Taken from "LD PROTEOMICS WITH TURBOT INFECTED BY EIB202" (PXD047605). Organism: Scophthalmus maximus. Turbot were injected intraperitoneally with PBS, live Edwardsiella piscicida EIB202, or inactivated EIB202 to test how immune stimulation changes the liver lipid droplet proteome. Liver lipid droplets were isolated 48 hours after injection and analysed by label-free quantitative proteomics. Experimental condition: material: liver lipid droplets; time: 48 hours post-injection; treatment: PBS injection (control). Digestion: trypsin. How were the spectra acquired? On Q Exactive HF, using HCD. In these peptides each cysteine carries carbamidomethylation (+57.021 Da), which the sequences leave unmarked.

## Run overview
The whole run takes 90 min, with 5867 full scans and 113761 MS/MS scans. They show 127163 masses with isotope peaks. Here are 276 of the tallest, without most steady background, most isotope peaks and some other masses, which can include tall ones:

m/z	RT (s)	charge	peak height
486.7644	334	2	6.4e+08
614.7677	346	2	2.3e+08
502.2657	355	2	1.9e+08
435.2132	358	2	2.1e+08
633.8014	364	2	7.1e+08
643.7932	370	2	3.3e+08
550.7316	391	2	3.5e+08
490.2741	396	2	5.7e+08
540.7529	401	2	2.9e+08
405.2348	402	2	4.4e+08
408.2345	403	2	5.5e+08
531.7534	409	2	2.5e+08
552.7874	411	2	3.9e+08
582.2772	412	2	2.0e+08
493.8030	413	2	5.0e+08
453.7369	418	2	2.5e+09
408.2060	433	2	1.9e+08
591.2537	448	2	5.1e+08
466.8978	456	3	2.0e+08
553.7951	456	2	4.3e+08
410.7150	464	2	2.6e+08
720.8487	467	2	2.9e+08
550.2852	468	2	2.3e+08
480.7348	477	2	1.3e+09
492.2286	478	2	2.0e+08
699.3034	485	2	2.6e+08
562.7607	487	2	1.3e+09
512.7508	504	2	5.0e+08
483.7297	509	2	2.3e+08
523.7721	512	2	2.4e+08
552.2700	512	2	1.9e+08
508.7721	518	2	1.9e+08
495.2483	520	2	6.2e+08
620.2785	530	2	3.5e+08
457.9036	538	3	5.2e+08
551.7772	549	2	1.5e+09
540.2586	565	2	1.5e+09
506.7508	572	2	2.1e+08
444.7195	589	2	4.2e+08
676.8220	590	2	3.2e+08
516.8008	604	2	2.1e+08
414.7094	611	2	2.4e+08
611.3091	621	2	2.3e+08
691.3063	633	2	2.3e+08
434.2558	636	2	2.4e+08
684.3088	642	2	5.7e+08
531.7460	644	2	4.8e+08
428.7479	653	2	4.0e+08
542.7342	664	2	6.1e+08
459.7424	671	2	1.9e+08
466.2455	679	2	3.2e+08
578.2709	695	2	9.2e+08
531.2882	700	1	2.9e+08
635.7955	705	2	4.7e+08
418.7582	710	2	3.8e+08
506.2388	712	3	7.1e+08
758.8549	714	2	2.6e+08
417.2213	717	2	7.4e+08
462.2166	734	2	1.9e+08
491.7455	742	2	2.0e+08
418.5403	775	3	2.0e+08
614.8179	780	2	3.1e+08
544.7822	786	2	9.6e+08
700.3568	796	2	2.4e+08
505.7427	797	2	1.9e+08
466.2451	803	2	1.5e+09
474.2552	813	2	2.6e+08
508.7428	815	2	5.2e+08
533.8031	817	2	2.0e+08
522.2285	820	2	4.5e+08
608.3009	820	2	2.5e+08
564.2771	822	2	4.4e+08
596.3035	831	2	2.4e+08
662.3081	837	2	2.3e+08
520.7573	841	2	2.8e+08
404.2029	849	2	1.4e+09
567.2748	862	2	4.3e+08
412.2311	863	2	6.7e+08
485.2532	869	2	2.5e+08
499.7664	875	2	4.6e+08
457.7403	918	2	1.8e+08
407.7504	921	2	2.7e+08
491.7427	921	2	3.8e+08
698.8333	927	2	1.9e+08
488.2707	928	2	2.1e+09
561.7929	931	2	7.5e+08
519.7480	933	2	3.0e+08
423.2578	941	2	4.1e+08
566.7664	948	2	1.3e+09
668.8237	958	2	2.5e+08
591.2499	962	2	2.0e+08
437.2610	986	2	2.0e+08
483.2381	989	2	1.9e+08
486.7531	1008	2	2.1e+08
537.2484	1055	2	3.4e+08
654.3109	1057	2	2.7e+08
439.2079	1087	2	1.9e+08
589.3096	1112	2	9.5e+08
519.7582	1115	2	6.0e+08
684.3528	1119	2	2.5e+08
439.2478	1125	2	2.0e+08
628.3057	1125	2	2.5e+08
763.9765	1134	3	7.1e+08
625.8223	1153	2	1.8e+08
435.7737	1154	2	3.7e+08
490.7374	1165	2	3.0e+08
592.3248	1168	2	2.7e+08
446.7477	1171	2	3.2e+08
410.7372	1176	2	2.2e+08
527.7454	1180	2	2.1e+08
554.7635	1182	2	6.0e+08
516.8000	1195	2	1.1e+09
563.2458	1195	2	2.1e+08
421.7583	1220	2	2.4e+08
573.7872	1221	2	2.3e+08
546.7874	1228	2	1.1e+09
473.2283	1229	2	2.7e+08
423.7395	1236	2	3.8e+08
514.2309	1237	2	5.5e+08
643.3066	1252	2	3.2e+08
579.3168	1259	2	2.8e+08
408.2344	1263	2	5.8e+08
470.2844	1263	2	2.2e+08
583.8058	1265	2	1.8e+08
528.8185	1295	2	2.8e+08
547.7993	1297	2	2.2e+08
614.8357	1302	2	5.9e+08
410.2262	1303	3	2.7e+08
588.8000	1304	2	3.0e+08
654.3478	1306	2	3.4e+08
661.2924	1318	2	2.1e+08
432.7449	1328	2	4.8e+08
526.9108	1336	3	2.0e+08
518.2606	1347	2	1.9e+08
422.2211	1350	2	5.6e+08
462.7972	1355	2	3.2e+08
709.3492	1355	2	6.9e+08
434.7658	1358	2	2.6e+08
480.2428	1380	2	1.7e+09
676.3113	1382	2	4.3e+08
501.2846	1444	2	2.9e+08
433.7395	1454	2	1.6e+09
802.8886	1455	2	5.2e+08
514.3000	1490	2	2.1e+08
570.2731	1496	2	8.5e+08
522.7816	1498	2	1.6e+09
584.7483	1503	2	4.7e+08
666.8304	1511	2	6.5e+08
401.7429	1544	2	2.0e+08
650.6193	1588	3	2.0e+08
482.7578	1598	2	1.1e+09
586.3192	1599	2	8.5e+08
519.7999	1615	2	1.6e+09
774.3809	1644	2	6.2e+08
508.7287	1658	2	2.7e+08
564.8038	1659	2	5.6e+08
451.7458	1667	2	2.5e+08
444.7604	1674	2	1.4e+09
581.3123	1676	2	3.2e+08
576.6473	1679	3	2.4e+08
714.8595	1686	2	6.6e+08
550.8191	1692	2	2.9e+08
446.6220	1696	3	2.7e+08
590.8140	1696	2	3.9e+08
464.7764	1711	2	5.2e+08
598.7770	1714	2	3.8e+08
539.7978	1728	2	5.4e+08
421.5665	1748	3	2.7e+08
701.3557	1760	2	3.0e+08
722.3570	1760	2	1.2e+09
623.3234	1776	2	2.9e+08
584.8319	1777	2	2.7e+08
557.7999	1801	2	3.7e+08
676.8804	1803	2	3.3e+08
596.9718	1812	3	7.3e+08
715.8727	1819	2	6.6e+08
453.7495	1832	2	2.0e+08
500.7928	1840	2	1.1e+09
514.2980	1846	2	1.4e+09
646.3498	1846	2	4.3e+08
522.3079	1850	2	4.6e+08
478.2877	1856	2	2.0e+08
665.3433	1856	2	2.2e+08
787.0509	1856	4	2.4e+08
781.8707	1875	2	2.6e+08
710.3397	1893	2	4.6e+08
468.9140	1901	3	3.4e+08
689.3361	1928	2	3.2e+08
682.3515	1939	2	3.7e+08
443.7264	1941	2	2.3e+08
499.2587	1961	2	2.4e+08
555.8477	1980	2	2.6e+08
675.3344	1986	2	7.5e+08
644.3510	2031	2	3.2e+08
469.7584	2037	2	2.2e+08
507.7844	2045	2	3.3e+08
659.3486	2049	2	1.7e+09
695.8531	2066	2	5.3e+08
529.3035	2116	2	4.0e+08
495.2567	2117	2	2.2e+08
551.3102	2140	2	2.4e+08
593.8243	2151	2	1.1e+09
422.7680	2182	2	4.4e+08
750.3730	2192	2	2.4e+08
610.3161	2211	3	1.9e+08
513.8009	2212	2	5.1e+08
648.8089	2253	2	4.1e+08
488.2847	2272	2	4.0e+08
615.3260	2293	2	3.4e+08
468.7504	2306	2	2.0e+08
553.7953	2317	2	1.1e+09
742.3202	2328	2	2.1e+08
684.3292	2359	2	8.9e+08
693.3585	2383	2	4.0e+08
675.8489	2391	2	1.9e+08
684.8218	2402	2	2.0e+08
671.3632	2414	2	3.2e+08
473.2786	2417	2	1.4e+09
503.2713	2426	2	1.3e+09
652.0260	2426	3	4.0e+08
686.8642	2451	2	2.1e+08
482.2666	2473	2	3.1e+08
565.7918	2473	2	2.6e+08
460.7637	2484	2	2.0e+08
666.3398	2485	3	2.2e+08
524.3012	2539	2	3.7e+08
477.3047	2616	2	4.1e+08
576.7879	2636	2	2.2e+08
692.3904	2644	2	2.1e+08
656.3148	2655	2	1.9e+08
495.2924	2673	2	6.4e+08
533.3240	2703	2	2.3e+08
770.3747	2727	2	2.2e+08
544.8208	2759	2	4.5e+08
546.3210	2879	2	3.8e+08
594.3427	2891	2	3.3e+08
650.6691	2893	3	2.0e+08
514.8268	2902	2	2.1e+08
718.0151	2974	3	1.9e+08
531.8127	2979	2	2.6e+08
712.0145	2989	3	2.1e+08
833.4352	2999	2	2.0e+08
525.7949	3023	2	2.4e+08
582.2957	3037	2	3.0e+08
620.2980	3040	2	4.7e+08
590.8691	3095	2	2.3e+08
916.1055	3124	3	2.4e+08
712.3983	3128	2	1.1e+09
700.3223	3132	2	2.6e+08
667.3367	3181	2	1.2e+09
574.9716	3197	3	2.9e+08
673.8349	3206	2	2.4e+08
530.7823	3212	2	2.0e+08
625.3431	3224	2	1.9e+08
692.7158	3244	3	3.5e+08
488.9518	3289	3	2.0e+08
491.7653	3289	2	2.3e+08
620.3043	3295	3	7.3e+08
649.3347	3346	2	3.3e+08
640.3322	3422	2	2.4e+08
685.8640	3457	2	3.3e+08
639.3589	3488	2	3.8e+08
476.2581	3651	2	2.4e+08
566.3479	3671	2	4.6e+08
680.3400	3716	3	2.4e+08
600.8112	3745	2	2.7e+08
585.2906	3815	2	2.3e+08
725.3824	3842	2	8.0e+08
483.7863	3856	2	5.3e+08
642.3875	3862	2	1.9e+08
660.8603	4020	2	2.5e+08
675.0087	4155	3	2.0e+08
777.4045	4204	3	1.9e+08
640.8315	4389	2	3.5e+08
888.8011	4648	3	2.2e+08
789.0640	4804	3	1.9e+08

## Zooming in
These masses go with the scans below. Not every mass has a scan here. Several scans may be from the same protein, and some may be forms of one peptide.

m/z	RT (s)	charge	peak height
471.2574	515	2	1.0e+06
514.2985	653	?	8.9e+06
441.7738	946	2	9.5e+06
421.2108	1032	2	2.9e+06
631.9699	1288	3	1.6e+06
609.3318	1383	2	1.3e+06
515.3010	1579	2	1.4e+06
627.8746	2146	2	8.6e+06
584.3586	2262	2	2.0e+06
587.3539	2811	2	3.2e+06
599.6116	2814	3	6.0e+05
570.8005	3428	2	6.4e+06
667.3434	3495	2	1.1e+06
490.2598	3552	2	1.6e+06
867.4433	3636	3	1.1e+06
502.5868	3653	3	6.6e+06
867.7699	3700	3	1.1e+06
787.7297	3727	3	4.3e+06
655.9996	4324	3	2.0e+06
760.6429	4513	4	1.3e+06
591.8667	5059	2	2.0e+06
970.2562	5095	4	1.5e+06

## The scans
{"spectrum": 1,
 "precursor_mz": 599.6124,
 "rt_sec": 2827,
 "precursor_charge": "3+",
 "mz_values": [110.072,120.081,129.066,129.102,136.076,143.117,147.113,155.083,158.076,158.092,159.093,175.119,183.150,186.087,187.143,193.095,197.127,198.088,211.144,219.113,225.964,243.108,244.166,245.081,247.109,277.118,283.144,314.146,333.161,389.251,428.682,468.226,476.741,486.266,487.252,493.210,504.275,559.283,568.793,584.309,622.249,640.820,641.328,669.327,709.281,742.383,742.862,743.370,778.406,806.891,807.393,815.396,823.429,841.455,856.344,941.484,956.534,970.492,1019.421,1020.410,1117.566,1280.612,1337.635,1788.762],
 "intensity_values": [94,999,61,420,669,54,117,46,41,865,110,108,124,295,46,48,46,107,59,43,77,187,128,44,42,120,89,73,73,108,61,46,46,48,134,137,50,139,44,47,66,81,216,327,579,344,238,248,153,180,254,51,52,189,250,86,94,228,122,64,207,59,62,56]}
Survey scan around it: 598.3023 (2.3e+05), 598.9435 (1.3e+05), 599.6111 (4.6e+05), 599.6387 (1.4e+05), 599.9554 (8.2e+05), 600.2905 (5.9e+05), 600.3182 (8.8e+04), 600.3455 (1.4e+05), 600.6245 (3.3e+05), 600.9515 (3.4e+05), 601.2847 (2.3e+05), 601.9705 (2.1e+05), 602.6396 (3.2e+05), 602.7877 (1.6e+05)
Labelled peaks: 147.113 = y1 +K; 493.210 = y4 +CGE; 247.109 = y4++; 622.249 = y5 +E; 709.281 = y6 +S; 856.344 = y7 +F; 428.682 = y7++; 1019.421 = y8 +Y; 778.406 = b6; 941.484 = b7 +Y; 129.102 = y1-H2O; 120.081 = Imm-F; 136.076 = Imm-Y
Potential peptides:
1. YKPLFEYFSECGEK 0.90
Protein: Isoleucine--tRNA ligase, cytoplasmic (F2P81_012236, A0A6A4SQU4)

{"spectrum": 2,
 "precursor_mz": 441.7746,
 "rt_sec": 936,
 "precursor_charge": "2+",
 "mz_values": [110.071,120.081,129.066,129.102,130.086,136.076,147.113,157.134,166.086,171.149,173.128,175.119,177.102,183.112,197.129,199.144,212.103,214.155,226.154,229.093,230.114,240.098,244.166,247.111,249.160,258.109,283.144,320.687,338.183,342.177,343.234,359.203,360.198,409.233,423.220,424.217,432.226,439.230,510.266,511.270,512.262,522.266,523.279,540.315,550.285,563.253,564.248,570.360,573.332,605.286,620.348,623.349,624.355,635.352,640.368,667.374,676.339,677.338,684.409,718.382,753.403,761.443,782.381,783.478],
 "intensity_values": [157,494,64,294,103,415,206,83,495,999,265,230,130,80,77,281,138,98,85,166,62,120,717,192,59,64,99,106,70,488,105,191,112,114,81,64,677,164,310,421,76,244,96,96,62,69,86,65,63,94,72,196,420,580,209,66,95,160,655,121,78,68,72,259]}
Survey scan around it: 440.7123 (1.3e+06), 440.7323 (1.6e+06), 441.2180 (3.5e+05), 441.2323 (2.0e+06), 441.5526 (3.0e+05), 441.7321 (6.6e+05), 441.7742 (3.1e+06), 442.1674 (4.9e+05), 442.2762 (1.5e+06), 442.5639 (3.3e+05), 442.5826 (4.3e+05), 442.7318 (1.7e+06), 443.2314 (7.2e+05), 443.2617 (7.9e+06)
Labelled peaks: 147.113 = y1 +K; 244.166 = y2 +P; 343.234 = y3 +V; 570.360 = y5 +NL; 684.409 = y6 +N; 783.478 = y7 +V; 199.144 = b2 +VV; 540.315 = b5 +NNL; 129.102 = y1-H2O; 130.086 = y1-NH3; 226.154 = y2-H2O; 667.374 = y6-NH3; 171.149 = a2; 342.177 = int(NNL)
Potential peptides:
1. VVNNLVPK 0.99
Protein: Plakophilin 3 (PKP3, A0A8D3DQT6)
Probable second peptide in the scan: VM(+15.99)LYPSR (2+), giving 175.119 = y1; 247.111 = b2; 359.203 = y3; 360.198 = b3; 522.266 = y4; 635.352 = y5

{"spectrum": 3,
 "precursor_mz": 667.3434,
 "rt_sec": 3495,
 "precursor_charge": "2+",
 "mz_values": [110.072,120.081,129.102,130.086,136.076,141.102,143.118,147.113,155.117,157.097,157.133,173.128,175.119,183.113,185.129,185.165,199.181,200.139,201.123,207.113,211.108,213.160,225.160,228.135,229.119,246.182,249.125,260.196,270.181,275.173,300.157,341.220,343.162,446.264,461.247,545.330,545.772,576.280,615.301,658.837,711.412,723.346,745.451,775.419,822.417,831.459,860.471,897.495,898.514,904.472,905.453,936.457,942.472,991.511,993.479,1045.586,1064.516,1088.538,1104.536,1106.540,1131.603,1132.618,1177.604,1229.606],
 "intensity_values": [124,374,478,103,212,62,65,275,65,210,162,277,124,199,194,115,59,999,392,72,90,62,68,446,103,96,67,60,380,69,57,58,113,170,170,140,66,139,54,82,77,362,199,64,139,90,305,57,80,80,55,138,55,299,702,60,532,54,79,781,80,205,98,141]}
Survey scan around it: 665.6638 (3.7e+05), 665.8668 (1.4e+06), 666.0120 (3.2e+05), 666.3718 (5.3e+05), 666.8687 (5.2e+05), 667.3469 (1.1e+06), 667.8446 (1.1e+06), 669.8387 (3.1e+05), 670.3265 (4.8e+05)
Labelled peaks: 147.113 = y1 +K; 275.173 = y3 +GA; 461.247 = y4 +W; 576.280 = y5 +D; 723.346 = y6 +F; 822.417 = y7 +V; 936.457 = y8 +N; 993.479 = y9 +G; 1064.516 = y10 +A; 1177.604 = y11 +L; 157.097 = b2 +GV; 270.181 = b3 +L; 341.220 = b4 +A; 130.086 = y1-NH3; 200.139 = y2-H2O; 201.123 = y2-NH3; 129.102 = a2; 658.837 = precursor-NH3++; 120.081 = Imm-F
Potential peptides:
1. GVLAGNVFDWGAK 0.90
Protein: 4'-phosphopantetheine phosphatase (SMAX5B_016440, A0A2U9BDV1)
Probable second peptide in the scan: NLDMDSIVAEVK (2+), giving 228.135 = b2; 246.182 = y2; 343.162 = b3; 446.264 = y4; 545.330 = y5; 745.451 = y7; 860.471 = y8; 991.511 = y9; 1106.540 = y10

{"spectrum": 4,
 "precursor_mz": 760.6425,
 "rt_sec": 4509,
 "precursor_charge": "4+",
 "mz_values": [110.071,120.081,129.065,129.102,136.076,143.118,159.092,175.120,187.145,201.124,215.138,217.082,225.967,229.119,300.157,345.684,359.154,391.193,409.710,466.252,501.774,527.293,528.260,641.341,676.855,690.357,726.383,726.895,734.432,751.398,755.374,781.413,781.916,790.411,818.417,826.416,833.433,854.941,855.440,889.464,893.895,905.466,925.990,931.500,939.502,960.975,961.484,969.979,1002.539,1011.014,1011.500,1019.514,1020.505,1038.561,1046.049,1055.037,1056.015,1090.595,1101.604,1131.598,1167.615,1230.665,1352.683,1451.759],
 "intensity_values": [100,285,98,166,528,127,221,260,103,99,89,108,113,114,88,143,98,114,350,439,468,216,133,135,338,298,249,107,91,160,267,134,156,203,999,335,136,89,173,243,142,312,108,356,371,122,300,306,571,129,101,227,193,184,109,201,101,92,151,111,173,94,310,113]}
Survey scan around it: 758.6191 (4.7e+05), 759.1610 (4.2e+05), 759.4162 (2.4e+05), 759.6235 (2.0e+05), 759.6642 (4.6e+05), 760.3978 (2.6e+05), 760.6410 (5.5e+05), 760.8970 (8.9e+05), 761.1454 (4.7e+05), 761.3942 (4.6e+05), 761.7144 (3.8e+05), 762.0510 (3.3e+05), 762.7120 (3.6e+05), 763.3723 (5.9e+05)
Labelled peaks: 175.120 = y1 +R; 391.193 = y3 +TD; 528.260 = y4 +H; 641.341 = y5 +L; 755.374 = y6 +N; 826.416 = y7 +A; 939.502 = y8 +L; 1038.561 = y9 +V; 1167.615 = y10 +E; 1352.683 = y12 +GQ; 676.855 = y12++; 1451.759 = y13 +V; 726.383 = y13++; 790.411 = y14++ +Q; 854.941 = y15++ +E; 905.466 = y16++ +T; 969.979 = y17++ +E; 1019.514 = y18++ +V; 1055.037 = y19++ +A; 527.293 = b5; 690.357 = b6 +Y; 345.684 = b6++; 818.417 = b7 +Q; 409.710 = b7++; 931.500 = b8 +I; 466.252 = b8++; 1002.539 = b9 +A; 501.774 = b9++; 1101.604 = b10 +V; 1230.665 = b11 +E; 781.413 = y14-H2O++; 960.975 = y17-H2O++; 961.484 = y17-NH3++; 1011.014 = y18-NH3++; 129.065 = int(AG); 201.124 = int(VE-CO); 217.082 = int(TD); 229.119 = int(VE); 300.157 = int(AVE); 359.154 = int(TEQ); 110.071 = Imm-H; 136.076 = Imm-Y; 781.916 = y14-H2O++ iso1; 855.440 = y15++ iso1
Potential peptides:
1. RLEAGYQIAVETEQVGQEVLANLHTDR 0.99
Protein: t-SNARE coiled-coil homology domain-containing protein (F2P81_022382, A0A6A4S2V7)

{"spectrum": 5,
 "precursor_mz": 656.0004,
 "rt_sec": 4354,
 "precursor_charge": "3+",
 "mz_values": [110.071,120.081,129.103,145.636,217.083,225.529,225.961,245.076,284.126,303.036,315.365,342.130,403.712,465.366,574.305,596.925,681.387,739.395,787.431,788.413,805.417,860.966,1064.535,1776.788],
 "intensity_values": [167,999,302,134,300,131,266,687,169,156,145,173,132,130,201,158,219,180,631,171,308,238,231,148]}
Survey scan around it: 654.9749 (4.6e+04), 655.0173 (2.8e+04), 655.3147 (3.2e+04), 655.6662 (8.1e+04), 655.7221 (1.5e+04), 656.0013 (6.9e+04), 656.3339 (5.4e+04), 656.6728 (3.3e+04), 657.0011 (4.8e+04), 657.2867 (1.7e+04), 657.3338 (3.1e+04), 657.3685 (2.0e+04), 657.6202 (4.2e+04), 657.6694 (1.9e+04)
Labelled peaks: none made
Potential peptides: unknown

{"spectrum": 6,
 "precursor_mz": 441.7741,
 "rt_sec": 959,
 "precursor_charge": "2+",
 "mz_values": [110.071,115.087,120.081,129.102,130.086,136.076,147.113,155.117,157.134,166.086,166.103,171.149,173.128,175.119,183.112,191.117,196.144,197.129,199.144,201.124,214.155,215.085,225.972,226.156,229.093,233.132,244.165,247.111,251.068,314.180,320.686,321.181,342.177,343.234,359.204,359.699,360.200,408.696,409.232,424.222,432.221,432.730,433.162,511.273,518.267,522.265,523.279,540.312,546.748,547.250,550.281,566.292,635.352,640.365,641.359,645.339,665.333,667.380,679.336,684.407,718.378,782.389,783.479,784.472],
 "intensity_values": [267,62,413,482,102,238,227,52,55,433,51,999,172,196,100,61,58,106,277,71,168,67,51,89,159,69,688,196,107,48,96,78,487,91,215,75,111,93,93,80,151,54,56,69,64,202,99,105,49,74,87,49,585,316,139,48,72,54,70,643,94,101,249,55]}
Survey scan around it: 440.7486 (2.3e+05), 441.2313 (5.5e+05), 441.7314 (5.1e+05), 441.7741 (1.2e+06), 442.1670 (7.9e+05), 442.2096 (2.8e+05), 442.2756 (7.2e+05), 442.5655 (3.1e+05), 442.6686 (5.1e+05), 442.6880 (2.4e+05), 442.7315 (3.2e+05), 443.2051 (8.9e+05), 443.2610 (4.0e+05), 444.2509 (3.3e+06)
Same precursor as scan 2 and at about the same time. Recurring here: that scan's b2, b5, y1, y2, y3, y6 and y7.
Labelled peaks: 147.113 = y1 +K; 244.165 = y2 +P; 343.234 = y3 +V; 684.407 = y6 +NNL; 783.479 = y7 +V; 199.144 = b2 +VV; 540.312 = b5 +NNL; 129.102 = y1-H2O; 130.086 = y1-NH3; 226.156 = y2-H2O; 667.380 = y6-NH3; 171.149 = a2; 342.177 = int(NNL)
Potential peptides:
1. VVNNLVPK 0.99
Protein: Plakophilin 3 (PKP3, A0A8D3DQT6)

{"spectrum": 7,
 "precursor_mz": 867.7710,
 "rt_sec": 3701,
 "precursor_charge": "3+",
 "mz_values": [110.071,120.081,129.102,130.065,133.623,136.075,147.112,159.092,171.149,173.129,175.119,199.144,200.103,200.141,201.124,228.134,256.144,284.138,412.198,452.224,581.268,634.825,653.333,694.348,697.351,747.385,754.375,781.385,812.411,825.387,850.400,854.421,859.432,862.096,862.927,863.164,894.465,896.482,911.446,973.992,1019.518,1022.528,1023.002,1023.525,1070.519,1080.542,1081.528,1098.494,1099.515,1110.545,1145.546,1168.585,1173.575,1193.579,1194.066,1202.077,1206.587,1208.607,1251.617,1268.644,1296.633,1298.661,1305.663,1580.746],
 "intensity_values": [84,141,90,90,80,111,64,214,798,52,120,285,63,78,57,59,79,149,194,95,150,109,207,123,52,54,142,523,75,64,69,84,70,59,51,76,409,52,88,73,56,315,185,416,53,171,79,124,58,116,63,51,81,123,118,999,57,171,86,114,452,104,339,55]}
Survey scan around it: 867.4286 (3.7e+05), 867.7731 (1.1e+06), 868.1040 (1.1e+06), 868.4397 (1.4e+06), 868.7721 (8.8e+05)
Labelled peaks: 175.119 = y1 +R; 452.224 = y3 +YN; 581.268 = y4 +Q(+0.98); 694.348 = y5 +L; 781.385 = y6 +S; 894.465 = y7 +I; 1022.528 = y8 +Q; 1208.607 = y9 +W; 1305.663 = y10 +P; 653.333 = y10++; 1023.002 = y16++; 1080.542 = y17++ +D; 1173.575 = y19++ +GE; 1202.077 = y20++ +G; 1251.617 = y21++ +V; 199.144 = b2 +VV; 812.411 = b8; 1023.525 = b10 +PN; 1110.545 = b11 +S; 1296.633 = b12 +W; 697.351 = b13++ +P; 854.421 = b15++ +WQ; 1193.579 = y20-NH3++; 171.149 = a2; 1268.644 = a12; 862.096 = precursor-NH3+++; 173.129 = int(IS-CO); 201.124 = int(IS); 256.144 = int(WP-CO); 284.138 = int(WP); 412.198 = int(PWQ); 136.075 = Imm-Y; 159.092 = Imm-W
Potential peptides:
1. VVGGEDVRPNSWPWQISLQ(+0.98)YNR 0.55
2. VVGGEDVRPNSWPWQISLQYN(+0.98)R 0.40
These differ only in where the modification sits.
Protein: pancreatic elastase II (SMAX5B_014742, A0A2U9C1D8)

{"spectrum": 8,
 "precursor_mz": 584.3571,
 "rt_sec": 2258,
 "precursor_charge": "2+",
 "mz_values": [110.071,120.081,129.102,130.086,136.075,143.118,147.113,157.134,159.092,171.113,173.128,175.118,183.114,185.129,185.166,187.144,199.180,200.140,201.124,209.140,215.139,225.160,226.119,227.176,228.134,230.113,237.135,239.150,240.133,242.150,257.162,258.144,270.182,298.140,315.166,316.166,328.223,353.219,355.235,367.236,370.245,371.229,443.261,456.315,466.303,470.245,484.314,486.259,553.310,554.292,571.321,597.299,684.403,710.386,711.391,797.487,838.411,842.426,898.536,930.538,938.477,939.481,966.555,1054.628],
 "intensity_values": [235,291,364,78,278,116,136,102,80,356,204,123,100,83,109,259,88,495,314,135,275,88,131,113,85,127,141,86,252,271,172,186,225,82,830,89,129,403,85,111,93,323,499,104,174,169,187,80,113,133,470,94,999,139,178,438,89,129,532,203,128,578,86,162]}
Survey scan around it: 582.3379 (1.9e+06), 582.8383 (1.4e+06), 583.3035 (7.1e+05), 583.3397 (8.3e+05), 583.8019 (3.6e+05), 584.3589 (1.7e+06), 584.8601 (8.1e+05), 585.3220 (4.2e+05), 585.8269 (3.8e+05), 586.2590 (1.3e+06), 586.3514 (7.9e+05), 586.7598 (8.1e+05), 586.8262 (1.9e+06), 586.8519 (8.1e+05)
Labelled peaks: 315.166 = y3 +PQA; 443.261 = y4 +K; 571.321 = y5 +Q; 684.403 = y6 +L; 797.487 = y7 +L; 898.536 = y8 +T; 1054.628 = y10 +GV; 171.113 = b2 +LG; 270.182 = b3 +V; 371.229 = b4 +T; 484.314 = b5 +L; 298.140 = y3-NH3; 554.292 = y5-NH3; 353.219 = b4-H2O; 466.303 = b5-H2O; 143.118 = a2; 456.315 = a5; 173.128 = int(VT-CO); 183.114 = int(VT-H2O); 187.144 = int(TL-CO); 199.180 = int(LL-CO); 201.124 = int(VT); 215.139 = int(TL); 226.119 = int(PQ); 227.176 = int(LL); 240.133 = int(GVT-H2O); 242.150 = int(LQ); 257.162 = int(QK); 258.144 = int(GVT); 328.223 = int(TLL); 355.235 = int(LLQ); 370.245 = int(LQK)
Potential peptides:
1. LGVTLLQKPQA 0.99
Protein: Transmembrane protein 14C (TMEM14C, A0A8D3BD38)

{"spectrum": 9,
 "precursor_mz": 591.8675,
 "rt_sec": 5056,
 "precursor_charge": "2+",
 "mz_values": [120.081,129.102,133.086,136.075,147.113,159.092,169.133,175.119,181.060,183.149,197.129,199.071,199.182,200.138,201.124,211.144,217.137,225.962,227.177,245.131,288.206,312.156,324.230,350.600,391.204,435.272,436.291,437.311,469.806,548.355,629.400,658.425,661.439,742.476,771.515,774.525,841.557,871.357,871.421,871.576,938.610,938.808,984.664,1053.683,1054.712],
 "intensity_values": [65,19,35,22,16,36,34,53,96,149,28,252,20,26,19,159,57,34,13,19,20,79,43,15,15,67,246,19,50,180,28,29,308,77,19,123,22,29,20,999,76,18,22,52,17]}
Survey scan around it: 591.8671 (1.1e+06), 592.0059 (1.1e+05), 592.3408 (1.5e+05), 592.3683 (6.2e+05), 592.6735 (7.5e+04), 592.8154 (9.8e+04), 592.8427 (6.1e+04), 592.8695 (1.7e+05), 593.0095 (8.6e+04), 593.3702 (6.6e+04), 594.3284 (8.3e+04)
Labelled peaks: 175.119 = y1 +R; 288.206 = y2 +L; 629.400 = y5 +LDL; 742.476 = y6 +L; 841.557 = y7 +V; 938.610 = y8 +P; 469.806 = y8++; 245.131 = b2 +ML; 217.137 = a2
Potential peptides:
1. MLPVLLDLLR 0.90
Protein: Plakophilin 3 (PKP3, A0A8D3DQT6)

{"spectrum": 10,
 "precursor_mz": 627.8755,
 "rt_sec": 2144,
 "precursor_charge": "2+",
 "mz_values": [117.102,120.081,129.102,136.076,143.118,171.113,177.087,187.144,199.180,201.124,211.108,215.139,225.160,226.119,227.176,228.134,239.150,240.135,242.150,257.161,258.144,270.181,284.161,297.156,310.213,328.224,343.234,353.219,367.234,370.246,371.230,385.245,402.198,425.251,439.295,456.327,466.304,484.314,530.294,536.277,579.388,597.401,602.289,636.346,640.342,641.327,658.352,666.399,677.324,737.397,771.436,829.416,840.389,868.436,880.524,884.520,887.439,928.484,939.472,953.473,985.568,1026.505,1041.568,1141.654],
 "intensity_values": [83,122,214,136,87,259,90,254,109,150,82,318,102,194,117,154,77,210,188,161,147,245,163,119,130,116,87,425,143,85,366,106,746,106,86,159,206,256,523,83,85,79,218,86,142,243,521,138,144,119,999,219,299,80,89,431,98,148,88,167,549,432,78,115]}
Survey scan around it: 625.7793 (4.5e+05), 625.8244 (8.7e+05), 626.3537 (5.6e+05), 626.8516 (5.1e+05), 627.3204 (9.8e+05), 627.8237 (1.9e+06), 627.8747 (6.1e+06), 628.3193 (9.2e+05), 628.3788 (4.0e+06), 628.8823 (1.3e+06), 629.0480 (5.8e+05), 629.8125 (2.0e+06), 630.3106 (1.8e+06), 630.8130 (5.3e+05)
Relative to scan 8, the neutral mass is about 87.04 Da heavier. Shared peaks include scan 8's b2, b3, b4 and b5. Shifted by that mass: that scan's y3 to 402.198 (y4 here), y4 to 530.294 (y5 here), y5 to 658.352 (y6 here), y6 to 771.436 (y7 here), y7 to 884.520 (y8 here).
Labelled peaks: 177.087 = y2 +AS; 402.198 = y4 +PQ; 530.294 = y5 +K; 658.352 = y6 +Q; 771.436 = y7 +L; 884.520 = y8 +L; 985.568 = y9 +T; 1141.654 = y11 +GV; 171.113 = b2 +LG; 270.181 = b3 +V; 371.230 = b4 +T; 484.314 = b5 +L; 597.401 = b6 +L; 640.342 = y6-H2O; 641.327 = y6-NH3; 353.219 = b4-H2O; 466.304 = b5-H2O; 579.388 = b6-H2O; 143.118 = a2; 343.234 = a4; 187.144 = int(TL-CO); 199.180 = int(LL-CO); 201.124 = int(VT); 215.139 = int(TL); 226.119 = int(PQ); 227.176 = int(LL); 240.135 = int(GVT-H2O); 242.150 = int(LQ); 257.161 = int(QK); 258.144 = int(GVT); 297.156 = int(PQA); 310.213 = int(TLL-H2O); 328.224 = int(TLL); 370.246 = int(LQK); 425.251 = int(KPQA)
Potential peptides:
1. LGVTLLQKPQAS 0.99
Protein: Transmembrane protein 14C (TMEM14C, A0A8D3BD38)

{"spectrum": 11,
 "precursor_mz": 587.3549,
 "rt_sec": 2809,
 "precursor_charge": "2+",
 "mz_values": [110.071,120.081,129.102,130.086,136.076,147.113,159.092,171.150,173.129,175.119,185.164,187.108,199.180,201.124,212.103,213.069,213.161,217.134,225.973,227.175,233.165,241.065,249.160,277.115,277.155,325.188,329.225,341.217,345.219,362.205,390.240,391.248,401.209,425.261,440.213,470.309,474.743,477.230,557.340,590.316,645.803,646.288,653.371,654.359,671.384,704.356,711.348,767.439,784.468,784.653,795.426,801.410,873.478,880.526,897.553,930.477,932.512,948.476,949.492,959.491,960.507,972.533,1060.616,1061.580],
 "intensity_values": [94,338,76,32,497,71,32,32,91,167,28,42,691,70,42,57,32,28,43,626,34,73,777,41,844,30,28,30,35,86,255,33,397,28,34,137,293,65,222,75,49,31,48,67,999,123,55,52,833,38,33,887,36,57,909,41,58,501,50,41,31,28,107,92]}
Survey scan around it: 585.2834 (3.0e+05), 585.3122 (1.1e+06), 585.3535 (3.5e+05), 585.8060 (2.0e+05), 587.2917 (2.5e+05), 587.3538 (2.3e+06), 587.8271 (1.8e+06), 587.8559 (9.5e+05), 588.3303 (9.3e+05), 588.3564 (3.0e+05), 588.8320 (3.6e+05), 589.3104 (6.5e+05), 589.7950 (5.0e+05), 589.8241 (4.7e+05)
Labelled peaks: 175.119 = y1 +R; 470.309 = y4 +PVV; 557.340 = y5 +S; 671.384 = y6 +N; 784.468 = y7 +I; 897.553 = y8 +L; 1060.616 = y9 +Y; 277.155 = b2 +LY; 390.240 = b3 +L; 653.371 = y6-H2O; 654.359 = y6-NH3; 767.439 = y7-NH3; 880.526 = y8-NH3; 249.160 = a2; 199.180 = int(LI-CO); 227.175 = int(LI); 341.217 = int(LIN); 136.076 = Imm-Y
Potential peptides:
1. LYLINSPVVR 0.98
Protein: Isoleucine--tRNA ligase, cytoplasmic (F2P81_012236, A0A6A4SQU4)

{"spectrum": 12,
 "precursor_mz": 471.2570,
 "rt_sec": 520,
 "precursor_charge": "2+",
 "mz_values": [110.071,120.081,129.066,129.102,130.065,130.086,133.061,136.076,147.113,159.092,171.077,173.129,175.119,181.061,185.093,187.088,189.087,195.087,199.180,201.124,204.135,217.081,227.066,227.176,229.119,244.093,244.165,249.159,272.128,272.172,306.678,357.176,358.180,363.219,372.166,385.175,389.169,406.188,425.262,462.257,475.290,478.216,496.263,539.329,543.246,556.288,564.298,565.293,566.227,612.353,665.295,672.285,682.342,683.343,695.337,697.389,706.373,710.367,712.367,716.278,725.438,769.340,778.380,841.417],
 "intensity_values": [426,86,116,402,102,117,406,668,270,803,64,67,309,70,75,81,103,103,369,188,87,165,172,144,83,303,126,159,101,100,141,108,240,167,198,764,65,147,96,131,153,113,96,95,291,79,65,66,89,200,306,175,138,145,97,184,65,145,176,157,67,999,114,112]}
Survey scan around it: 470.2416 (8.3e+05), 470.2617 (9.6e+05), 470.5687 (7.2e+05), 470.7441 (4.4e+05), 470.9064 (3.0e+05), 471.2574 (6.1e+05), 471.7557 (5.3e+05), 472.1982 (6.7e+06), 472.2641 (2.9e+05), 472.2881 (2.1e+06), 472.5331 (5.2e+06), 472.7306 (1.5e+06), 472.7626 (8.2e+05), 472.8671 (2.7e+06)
Labelled peaks: 147.113 = y1 +K; 204.135 = y2 +G; 475.290 = y5 +ALS; 612.353 = y6 +H; 306.678 = y6++; 725.438 = y7 +L; 363.219 = y7++; 217.081 = b2 +TD; 129.102 = y1-H2O; 130.086 = y1-NH3; 189.087 = a2; 462.257 = precursor-H2O++; 110.071 = Imm-H
Potential peptides:
1. TDLHALSGK 0.99
Protein: Isoleucine--tRNA ligase, cytoplasmic (F2P81_012236, A0A6A4SQU4)
Probable second peptide in the scan: DQDTWPEHCAR (3+), giving 175.119 = y1; 244.093 = b2; 406.188 = y3; 543.246 = y4; 672.285 = y5; 769.340 = y6

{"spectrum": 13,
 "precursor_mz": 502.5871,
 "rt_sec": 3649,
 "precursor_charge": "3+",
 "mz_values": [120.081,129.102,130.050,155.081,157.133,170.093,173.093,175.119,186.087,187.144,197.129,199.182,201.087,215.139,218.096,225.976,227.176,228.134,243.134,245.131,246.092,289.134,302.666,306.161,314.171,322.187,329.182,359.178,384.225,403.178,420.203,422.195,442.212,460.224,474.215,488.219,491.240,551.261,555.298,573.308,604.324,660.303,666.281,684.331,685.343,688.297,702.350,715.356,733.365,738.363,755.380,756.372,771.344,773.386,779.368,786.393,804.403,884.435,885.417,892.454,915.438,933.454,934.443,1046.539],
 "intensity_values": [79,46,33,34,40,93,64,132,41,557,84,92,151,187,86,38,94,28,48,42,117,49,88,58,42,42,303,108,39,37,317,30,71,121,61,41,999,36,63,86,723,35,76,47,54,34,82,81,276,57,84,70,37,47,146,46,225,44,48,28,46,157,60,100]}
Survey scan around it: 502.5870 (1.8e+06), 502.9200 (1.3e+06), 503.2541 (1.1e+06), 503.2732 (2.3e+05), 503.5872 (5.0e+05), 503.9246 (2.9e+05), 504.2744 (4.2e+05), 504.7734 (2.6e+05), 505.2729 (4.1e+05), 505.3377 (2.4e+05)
Labelled peaks: 175.119 = y1 +R; 604.324 = y5; 302.666 = y5++; 804.403 = y7 +EA; 933.454 = y8 +E; 1046.539 = y9 +I; 460.224 = b4; 573.308 = b5 +I; 702.350 = b6 +E; 786.393 = y7-H2O; 915.438 = y8-H2O; 442.212 = b4-H2O; 555.298 = b5-H2O; 684.331 = b6-H2O; 884.435 = b8-H2O; 885.417 = b8-NH3
Potential peptides:
1. DTRSIEEAMNAIR 0.40
2. DTRSIEAEMNAIR 0.15
These differ by one swap of neighbours.
Protein: RNA methyltransferase (SMAX5B_004200, A0A2U9B866), if the peptide is right

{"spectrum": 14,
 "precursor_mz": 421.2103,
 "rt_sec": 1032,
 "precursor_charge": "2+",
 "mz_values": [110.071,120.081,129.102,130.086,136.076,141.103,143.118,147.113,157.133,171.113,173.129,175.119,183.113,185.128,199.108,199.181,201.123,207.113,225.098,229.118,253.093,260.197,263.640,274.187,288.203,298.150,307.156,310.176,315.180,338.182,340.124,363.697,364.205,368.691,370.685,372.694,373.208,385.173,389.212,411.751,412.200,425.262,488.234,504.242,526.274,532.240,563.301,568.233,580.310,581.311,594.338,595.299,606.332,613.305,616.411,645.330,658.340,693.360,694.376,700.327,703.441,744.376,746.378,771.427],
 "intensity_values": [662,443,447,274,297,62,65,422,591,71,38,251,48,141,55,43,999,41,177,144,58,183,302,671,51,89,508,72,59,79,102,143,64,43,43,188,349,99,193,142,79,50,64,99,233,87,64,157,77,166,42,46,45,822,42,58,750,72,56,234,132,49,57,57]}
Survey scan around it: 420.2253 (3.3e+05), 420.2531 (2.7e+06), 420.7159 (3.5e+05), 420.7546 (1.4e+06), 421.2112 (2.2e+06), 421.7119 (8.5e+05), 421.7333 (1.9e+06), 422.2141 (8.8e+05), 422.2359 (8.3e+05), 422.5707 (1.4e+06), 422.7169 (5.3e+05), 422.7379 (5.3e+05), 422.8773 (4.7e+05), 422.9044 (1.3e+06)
Labelled peaks: 147.113 = y1 +K; 389.212 = y3 +QN; 526.274 = y4 +H; 263.640 = y4++; 613.305 = y5 +S; 307.156 = y5++; 363.697 = y6++ +L; 229.118 = b2 +DL; 129.102 = y1-H2O; 130.086 = y1-NH3; 595.299 = y5-H2O; 298.150 = y5-H2O++; 201.123 = a2; 225.098 = int(SH); 338.182 = int(LSH); 110.071 = Imm-H
Potential peptides:
1. DLSHQNK 0.85

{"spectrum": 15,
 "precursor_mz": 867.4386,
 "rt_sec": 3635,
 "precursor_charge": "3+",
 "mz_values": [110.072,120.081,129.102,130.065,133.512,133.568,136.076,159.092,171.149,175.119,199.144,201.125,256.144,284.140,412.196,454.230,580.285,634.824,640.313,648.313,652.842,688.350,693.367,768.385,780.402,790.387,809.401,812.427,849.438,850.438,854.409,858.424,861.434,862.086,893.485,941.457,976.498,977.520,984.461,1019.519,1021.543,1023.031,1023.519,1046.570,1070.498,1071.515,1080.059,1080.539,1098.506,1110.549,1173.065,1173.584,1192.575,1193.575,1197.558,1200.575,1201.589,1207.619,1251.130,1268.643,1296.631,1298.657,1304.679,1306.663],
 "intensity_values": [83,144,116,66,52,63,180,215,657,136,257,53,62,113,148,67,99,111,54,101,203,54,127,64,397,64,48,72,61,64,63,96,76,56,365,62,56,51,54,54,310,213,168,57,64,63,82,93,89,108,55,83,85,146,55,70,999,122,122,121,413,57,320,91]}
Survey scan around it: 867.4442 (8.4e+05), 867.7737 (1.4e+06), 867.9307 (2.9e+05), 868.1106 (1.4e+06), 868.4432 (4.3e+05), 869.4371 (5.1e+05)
Labelled peaks: 175.119 = y1 +R; 580.285 = y4 +QYN; 693.367 = y5 +L; 780.402 = y6 +S; 893.485 = y7 +I; 1021.543 = y8 +Q; 1207.619 = y9 +W; 1304.679 = y10 +P; 652.842 = y10++; 1080.059 = y17++; 1173.065 = y19++ +GE; 1201.589 = y20++ +G; 1251.130 = y21++ +V; 199.144 = b2 +VV; 812.427 = b8; 1023.519 = b10 +PN; 1110.549 = b11 +S; 1296.631 = b12 +W; 790.387 = b14++ +PW; 854.409 = b15++ +Q; 1071.515 = y17-NH3++; 1192.575 = y20-H2O++; 640.313 = b12-NH3++; 688.350 = b13-H2O++; 171.149 = a2; 1268.643 = a12; 861.434 = precursor-H2O+++; 201.125 = int(IS); 256.144 = int(WP-CO); 284.140 = int(WP); 412.196 = int(PWQ); 136.076 = Imm-Y; 159.092 = Imm-W
Potential peptides:
1. VVGGEDVRPNSWPWQISLQYNR 0.99
Protein: pancreatic elastase II (SMAX5B_014742, A0A2U9C1D8)

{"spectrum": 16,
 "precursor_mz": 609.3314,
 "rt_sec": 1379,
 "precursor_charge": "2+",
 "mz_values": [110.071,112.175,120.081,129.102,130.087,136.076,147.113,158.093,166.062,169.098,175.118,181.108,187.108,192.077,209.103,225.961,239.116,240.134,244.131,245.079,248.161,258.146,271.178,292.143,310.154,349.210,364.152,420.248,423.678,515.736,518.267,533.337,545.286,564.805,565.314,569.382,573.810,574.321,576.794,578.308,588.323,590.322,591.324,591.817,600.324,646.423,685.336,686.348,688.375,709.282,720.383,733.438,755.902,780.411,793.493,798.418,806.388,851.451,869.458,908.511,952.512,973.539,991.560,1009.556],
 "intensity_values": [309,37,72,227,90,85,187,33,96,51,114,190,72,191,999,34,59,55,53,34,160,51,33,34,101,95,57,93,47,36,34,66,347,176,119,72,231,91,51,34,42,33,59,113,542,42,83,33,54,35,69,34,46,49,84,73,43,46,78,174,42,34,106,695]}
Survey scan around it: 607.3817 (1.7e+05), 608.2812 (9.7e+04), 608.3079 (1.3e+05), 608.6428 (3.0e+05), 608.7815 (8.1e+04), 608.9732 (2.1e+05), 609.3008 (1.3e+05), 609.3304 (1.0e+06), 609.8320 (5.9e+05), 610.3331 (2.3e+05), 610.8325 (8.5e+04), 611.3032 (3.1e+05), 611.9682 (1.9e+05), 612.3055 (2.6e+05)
Labelled peaks: 147.113 = y1 +K; 248.161 = y2 +T; 349.210 = y3 +T; 420.248 = y4 +A; 533.337 = y5 +L; 646.423 = y6 +I; 793.493 = y7 +F; 908.511 = y8 +D; 1009.556 = y9 +T; 573.810 = y10++ +H; 209.103 = b2 +AH; 310.154 = b3 +T; 685.336 = b6 +DFI; 798.418 = b7 +L; 869.458 = b8 +A; 129.102 = y1-H2O; 130.087 = y1-NH3; 991.560 = y9-H2O; 564.805 = y10-H2O++; 292.143 = b3-H2O; 780.411 = b7-H2O; 851.451 = b8-H2O; 181.108 = a2; 600.324 = precursor-H2O++; 239.116 = int(HT); 364.152 = int(TDF); 110.071 = Imm-H; 120.081 = Imm-F
Potential peptides:
1. AHTDFILATTK 0.99
Protein: Isoleucine--tRNA ligase, cytoplasmic (F2P81_012236, A0A6A4SQU4)

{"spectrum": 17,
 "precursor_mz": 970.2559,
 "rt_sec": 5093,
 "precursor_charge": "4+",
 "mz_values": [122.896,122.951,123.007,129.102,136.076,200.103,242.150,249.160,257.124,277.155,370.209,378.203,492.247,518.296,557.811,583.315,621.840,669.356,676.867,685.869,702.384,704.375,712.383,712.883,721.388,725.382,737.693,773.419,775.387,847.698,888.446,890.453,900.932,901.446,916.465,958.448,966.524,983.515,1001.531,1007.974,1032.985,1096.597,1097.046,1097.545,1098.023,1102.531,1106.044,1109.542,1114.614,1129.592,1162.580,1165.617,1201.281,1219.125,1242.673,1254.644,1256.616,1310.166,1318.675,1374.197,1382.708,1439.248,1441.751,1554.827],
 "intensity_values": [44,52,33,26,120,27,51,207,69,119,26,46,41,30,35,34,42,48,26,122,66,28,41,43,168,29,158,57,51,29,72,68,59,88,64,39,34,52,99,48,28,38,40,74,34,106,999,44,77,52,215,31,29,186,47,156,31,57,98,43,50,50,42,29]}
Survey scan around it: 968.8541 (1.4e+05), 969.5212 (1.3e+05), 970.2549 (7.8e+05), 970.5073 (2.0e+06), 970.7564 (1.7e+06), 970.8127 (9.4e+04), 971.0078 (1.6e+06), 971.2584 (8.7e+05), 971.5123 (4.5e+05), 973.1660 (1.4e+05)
Labelled peaks: 518.296 = y5; 704.375 = y6 +W; 890.453 = y7 +W; 1102.531 = y9 +PD; 900.932 = y15++; 958.448 = y16++ +D; 1007.974 = y17++ +V; 1106.044 = y19++ +PV; 737.693 = y19+++; 1162.580 = y20++ +L; 775.387 = y20+++; 1219.125 = y21++ +L; 1254.644 = y22++ +A; 1318.675 = y23++ +Q; 1382.708 = y24++ +Q; 1439.248 = y25++ +L; 1129.592 = y30+++; 1201.281 = y33+++ +TGG; 277.155 = b2 +LY; 378.203 = b3 +T; 492.247 = b5 +GG; 702.384 = b7 +PI; 773.419 = b8 +A; 888.446 = b9 +D; 1001.531 = b10 +I; 1114.614 = b11 +L; 1242.673 = b12 +Q; 1441.751 = b14 +QA; 129.102 = y1-H2O; 1097.046 = y19-H2O++; 1310.166 = y23-NH3++; 1374.197 = y24-NH3++; 983.515 = b10-H2O; 1096.597 = b11-H2O; 249.160 = a2; 200.103 = int(QA); 242.150 = int(LQ); 257.124 = int(QQ); 370.209 = int(LQQ); 136.076 = Imm-Y; 1097.545 = y19-H2O++ iso1
Potential peptides:
1. LYTGGPIADILQQALLPVVDHATCTKPDWWGSQVK 0.99
Protein: pancreatic elastase II (SMAX5B_014742, A0A2U9C1D8)

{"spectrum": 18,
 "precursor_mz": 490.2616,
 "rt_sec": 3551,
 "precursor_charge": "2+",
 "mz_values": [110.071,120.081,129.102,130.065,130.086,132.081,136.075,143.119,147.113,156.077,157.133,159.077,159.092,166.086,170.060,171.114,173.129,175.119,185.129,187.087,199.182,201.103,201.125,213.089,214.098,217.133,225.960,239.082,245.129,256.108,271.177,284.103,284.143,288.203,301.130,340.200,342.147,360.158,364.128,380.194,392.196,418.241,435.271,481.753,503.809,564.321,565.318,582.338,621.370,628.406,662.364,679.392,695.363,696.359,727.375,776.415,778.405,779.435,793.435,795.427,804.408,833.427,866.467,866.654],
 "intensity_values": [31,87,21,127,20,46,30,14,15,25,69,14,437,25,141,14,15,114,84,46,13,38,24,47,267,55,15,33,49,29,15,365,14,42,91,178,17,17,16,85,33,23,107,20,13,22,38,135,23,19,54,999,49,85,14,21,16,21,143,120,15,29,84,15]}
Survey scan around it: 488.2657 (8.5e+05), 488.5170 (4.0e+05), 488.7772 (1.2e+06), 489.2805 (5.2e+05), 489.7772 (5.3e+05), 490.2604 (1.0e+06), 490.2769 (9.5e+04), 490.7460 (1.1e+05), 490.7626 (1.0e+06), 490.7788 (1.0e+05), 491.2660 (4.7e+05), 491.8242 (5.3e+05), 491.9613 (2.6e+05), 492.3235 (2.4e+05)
Labelled peaks: 175.119 = y1 +R; 288.203 = y2 +I; 435.271 = y3 +F; 582.338 = y4 +F; 679.392 = y5 +P; 340.200 = y5++; 793.435 = y6 +N; 301.130 = b2 +WN; 271.177 = y2-NH3; 418.241 = y3-NH3; 565.318 = y4-NH3; 662.364 = y5-NH3; 776.415 = y6-NH3; 284.103 = b2-NH3; 481.753 = precursor-NH3++; 217.133 = int(PF-CO); 245.129 = int(PF); 392.196 = int(PFF); 120.081 = Imm-F; 159.092 = Imm-W
Potential peptides:
1. WNPFFIR 0.99
Protein: pancreatic elastase II (SMAX5B_014742, A0A2U9C1D8)

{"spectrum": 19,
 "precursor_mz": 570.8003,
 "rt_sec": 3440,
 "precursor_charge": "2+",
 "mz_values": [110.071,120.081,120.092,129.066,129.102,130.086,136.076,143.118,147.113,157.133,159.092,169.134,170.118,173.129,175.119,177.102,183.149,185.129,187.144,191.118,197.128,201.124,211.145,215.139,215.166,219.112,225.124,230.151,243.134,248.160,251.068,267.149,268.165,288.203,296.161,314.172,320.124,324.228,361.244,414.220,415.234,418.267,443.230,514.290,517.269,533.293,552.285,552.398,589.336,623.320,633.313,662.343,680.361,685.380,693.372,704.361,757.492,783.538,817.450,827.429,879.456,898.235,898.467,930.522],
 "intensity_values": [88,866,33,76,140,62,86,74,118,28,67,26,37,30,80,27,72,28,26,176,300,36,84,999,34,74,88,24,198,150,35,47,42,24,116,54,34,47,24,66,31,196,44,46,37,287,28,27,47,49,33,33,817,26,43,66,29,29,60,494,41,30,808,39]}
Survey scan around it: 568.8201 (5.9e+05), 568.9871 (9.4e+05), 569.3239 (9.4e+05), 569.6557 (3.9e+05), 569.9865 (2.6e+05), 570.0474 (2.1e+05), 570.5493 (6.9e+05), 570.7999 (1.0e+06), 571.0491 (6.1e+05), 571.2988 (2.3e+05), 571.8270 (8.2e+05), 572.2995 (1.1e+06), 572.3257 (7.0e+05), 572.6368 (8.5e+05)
Labelled peaks: 147.113 = y1 +K; 248.160 = y2 +T; 361.244 = y3 +L; 418.267 = y4 +G; 533.293 = y5 +D; 267.149 = y5++; 680.361 = y6 +F; 827.429 = y7 +F; 414.220 = y7++; 898.467 = y8 +A; 243.134 = b2 +EI; 314.172 = b3 +A; 129.102 = y1-H2O; 130.086 = y1-NH3; 230.151 = y2-H2O; 662.343 = y6-H2O; 225.124 = b2-H2O; 296.161 = b3-H2O; 443.230 = b4-H2O; 215.139 = a2; 157.133 = int(IA-CO); 185.129 = int(IA); 191.118 = int(AF-CO); 219.112 = int(AF); 320.124 = int(FDG); 120.081 = Imm-F
Potential peptides:
1. EIAFFDGLTK 0.99
Protein: Plakophilin 3 (PKP3, A0A8D3DQT6)

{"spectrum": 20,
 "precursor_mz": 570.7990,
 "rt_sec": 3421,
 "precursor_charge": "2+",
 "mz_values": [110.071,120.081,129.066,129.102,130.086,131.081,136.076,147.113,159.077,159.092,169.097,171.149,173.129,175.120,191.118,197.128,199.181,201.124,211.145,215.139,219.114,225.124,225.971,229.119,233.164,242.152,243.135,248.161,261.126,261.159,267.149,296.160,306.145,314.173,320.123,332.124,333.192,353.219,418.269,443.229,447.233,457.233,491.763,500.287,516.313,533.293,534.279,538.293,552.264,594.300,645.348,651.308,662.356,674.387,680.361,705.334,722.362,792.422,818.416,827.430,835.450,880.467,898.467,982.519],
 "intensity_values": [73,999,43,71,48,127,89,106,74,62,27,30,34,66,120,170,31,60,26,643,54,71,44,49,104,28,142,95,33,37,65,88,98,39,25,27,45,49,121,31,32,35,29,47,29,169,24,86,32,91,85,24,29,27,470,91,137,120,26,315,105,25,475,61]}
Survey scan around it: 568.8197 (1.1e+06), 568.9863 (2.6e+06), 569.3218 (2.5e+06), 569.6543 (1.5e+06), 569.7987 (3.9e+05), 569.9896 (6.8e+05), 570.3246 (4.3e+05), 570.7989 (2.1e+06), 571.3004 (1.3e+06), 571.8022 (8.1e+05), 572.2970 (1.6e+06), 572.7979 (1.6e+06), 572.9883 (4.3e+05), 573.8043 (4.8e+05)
Same precursor as scan 19 and at about the same time. Recurring here: that scan's y1, y2, y4, y5, y5++, y6, y7 and y8.
Labelled peaks: 147.113 = y1 +K; 248.161 = y2 +T; 418.269 = y4 +GL; 533.293 = y5 +D; 267.149 = y5++; 680.361 = y6 +F; 827.430 = y7 +F; 898.467 = y8 +A; 243.135 = b2 +EI; 314.173 = b3 +A; 129.102 = y1-H2O; 130.086 = y1-NH3; 662.356 = y6-H2O; 225.124 = b2-H2O; 296.160 = b3-H2O; 443.229 = b4-H2O; 215.139 = a2; 191.118 = int(AF-CO); 219.114 = int(AF); 320.123 = int(FDG); 120.081 = Imm-F
Potential peptides:
1. EIAFFDGLTK 0.99
Protein: Plakophilin 3 (PKP3, A0A8D3DQT6)

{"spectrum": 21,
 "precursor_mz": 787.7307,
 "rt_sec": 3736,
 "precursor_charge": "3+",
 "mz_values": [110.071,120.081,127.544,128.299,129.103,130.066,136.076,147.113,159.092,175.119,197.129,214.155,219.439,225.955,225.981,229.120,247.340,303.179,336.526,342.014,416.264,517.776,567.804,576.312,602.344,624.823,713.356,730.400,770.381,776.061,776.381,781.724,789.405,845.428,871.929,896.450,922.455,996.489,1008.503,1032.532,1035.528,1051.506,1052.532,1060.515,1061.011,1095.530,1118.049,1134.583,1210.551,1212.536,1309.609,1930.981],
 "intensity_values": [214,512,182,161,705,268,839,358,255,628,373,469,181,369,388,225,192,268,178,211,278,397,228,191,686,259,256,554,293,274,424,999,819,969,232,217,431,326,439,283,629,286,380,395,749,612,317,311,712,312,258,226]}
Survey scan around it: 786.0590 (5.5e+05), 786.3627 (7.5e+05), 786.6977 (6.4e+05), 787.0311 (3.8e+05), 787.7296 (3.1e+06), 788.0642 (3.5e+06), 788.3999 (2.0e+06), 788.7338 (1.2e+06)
Labelled peaks: 175.119 = y1 +R; 303.179 = y2 +Q; 416.264 = y3 +L; 602.344 = y4 +W; 730.400 = y5 +Q; 845.428 = y6 +D; 1008.503 = y7 +Y; 1095.530 = y8 +S; 1210.551 = y9 +D; 1309.609 = y10 +V; 1060.515 = y16++; 576.312 = b9++; 1051.506 = y16-H2O++; 922.455 = b7-NH3; 1035.528 = b8-NH3; 517.776 = b8-H2O++; 1134.583 = b9-NH3; 567.804 = b9-NH3++; 624.823 = b10-H2O++; 214.155 = a2; 781.724 = precursor-H2O+++; 136.076 = Imm-Y; 159.092 = Imm-W; 1061.011 = y16++ iso1
Potential peptides:
1. QLEERPWLVDSYDQWLQR 0.90
Protein: 4'-phosphopantetheine phosphatase (SMAX5B_016440, A0A2U9BDV1)

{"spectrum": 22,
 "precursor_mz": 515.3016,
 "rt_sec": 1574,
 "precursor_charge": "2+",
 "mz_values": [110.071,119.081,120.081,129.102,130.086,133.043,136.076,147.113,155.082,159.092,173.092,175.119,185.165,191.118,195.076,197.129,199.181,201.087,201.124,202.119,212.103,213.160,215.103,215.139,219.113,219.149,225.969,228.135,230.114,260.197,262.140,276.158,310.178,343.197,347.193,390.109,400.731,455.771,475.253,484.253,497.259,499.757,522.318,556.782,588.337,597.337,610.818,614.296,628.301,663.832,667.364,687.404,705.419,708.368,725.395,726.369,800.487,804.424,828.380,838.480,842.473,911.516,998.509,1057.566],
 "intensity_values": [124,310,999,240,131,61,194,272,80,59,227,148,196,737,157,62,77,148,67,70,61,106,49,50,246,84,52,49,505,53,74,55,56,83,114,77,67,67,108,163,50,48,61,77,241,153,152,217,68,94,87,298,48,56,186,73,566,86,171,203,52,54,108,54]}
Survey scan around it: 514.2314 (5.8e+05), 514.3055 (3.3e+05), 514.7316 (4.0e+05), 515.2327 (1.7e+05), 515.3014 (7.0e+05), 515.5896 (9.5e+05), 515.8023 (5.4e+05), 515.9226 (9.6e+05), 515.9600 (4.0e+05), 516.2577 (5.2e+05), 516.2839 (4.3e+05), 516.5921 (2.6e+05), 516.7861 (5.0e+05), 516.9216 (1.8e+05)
Labelled peaks: 147.113 = y1 +K; 262.140 = y2 +D; 475.253 = y4 +NV; 588.337 = y5 +L; 687.404 = y6 +V; 800.487 = y7 +L; 230.114 = b2 +TQ; 343.197 = b3 +L; 129.102 = y1-H2O; 130.086 = y1-NH3; 911.516 = y8-NH3; 455.771 = y8-H2O++; 212.103 = b2-H2O; 202.119 = a2
Potential peptides:
1. TQLVLNVDK 0.99
Protein: t-SNARE coiled-coil homology domain-containing protein (F2P81_022382, A0A6A4S2V7)
Probable second peptide in the scan: AFVDNCLQLHAEK (3+), giving 219.113 = b2; 276.158 = y2; 347.193 = y3; 484.253 = y4; 597.337 = y5; 725.395 = y6; 838.480 = y7; 998.509 = y8

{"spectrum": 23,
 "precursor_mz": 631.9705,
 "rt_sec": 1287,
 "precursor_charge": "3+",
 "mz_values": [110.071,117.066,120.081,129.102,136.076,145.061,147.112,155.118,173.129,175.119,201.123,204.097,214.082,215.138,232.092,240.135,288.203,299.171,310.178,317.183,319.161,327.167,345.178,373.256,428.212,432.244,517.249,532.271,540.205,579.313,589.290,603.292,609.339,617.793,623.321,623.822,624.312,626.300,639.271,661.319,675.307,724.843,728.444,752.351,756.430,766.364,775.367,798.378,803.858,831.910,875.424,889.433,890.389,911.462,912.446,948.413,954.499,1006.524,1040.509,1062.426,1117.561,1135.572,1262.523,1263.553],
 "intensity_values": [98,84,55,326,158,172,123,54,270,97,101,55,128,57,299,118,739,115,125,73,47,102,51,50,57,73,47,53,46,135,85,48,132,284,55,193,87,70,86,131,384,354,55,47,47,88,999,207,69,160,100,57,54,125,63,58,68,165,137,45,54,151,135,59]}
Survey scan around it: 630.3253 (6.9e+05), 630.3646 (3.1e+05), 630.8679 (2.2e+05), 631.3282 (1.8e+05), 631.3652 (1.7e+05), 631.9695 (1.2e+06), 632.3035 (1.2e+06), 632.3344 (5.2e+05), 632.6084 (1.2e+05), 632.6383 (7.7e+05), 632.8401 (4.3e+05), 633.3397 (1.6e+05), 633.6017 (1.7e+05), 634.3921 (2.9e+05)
Labelled peaks: 175.119 = y1 +R; 288.203 = y2 +L; 532.271 = y4 +ED; 661.319 = y5 +E; 798.378 = y6 +H; 911.462 = y7 +L; 1040.509 = y8 +E; 589.290 = y9++ +H; 617.793 = y10++ +G; 675.307 = y11++ +D; 724.843 = y12++ +V; 775.367 = y13++ +T; 831.910 = y14++ +I; 875.424 = y15++ +S; 145.061 = b2 +SG; 232.092 = b3 +S; 345.178 = b4 +I; 803.858 = b15++; 766.364 = y13-H2O++; 214.082 = b3-H2O; 327.167 = b4-H2O; 428.212 = b5-H2O; 117.066 = a2; 204.097 = a3; 317.183 = a4; 626.300 = precursor-NH3+++; 173.129 = int(SI-CO); 201.123 = int(SI); 215.138 = int(IT); 517.249 = int(HELH); 110.071 = Imm-H
Potential peptides:
1. SGSITVDGHELHEEDLR 0.99
Protein: Isoleucine--tRNA ligase, cytoplasmic (F2P81_012236, A0A6A4SQU4)
Probable second peptide in the scan: KESYAIYVYK (2+), giving 147.112 = y1; 310.178 = y2; 756.430 = y6; 954.499 = b8; 1006.524 = y8; 1117.561 = b9; 1135.572 = y9

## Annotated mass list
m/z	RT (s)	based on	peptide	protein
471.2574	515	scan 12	TDLHALSGK	Isoleucine--tRNA ligase, cytoplasmic (A0A6A4SQU4)
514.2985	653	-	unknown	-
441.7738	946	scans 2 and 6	VVNNLVPK	PKP3
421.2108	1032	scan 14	DLSHQNK	-
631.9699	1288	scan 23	SGSITVDGHELHEEDLR	Isoleucine--tRNA ligase, cytoplasmic (A0A6A4SQU4)
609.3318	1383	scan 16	AHTDFILATTK	Isoleucine--tRNA ligase, cytoplasmic (A0A6A4SQU4)
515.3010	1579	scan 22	TQLVLNVDK	t-SNARE coiled-coil homology domain-containing protein (A0A6A4S2V7)
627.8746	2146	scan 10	LGVTLLQKPQAS	TMEM14C
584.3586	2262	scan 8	LGVTLLQKPQA	TMEM14C
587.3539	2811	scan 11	LYLINSPVVR	Isoleucine--tRNA ligase, cytoplasmic (A0A6A4SQU4)
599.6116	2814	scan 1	YKPLFEYFSECGEK	Isoleucine--tRNA ligase, cytoplasmic (A0A6A4SQU4)
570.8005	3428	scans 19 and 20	EIAFFDGLTK	PKP3
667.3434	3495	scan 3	GVLAGNVFDWGAK	4'-phosphopantetheine phosphatase (A0A2U9BDV1)
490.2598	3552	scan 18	WNPFFIR	pancreatic elastase II (A0A2U9C1D8)
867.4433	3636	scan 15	VVGGEDVRPNSWPWQISLQYNR	pancreatic elastase II (A0A2U9C1D8)
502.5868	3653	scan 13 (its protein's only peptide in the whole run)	DTRSIEEAMNAIR (only a guess)	RNA methyltransferase (A0A2U9B866), if the peptide is right (rests on one peptide)
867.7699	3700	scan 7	VVGGEDVRPNSWPWQISLQ(+0.98)YNR (site uncertain)	pancreatic elastase II (A0A2U9C1D8)
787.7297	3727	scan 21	QLEERPWLVDSYDQWLQR	4'-phosphopantetheine phosphatase (A0A2U9BDV1)
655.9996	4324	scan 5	unknown	-
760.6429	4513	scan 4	RLEAGYQIAVETEQVGQEVLANLHTDR	t-SNARE coiled-coil homology domain-containing protein (A0A6A4S2V7)
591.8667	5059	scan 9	MLPVLLDLLR	PKP3
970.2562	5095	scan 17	LYTGGPIADILQQALLPVVDHATCTKPDWWGSQVK	pancreatic elastase II (A0A2U9C1D8)

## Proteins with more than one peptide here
- Scans 1, 11, 12, 16 and 23: 5 peptides of Isoleucine--tRNA ligase, cytoplasmic (F2P81_012236, A0A6A4SQU4). These scans cover residues 347-360, 683-692, 988-1004, 1086-1096 and 1205-1213 of its 1324 residues.
- Scans 2, 6, 9, 19 and 20: 3 peptides of Plakophilin 3 (PKP3, A0A8D3DQT6). These scans cover residues 704-713, 744-751 and 786-795 of its 848 residues.
- Scans 3 and 21: 2 peptides of 4'-phosphopantetheine phosphatase (SMAX5B_016440, A0A2U9BDV1). These scans cover residues 557-569 and 589-606 of its 1041 residues.
- Scans 4 and 22: 2 peptides of t-SNARE coiled-coil homology domain-containing protein (F2P81_022382, A0A6A4S2V7). These scans cover residues 35-43 and 131-157 of its 273 residues.
- Scans 7, 15, 17 and 18: 3 peptides of pancreatic elastase II (SMAX5B_014742, A0A2U9C1D8). These scans cover residues 29-50, 111-117 and 161-195 of its 585 residues.
- Scans 8 and 10: 2 peptides of Transmembrane protein 14C (TMEM14C, A0A8D3BD38). These scans cover residues 193-204 of its 204 residues.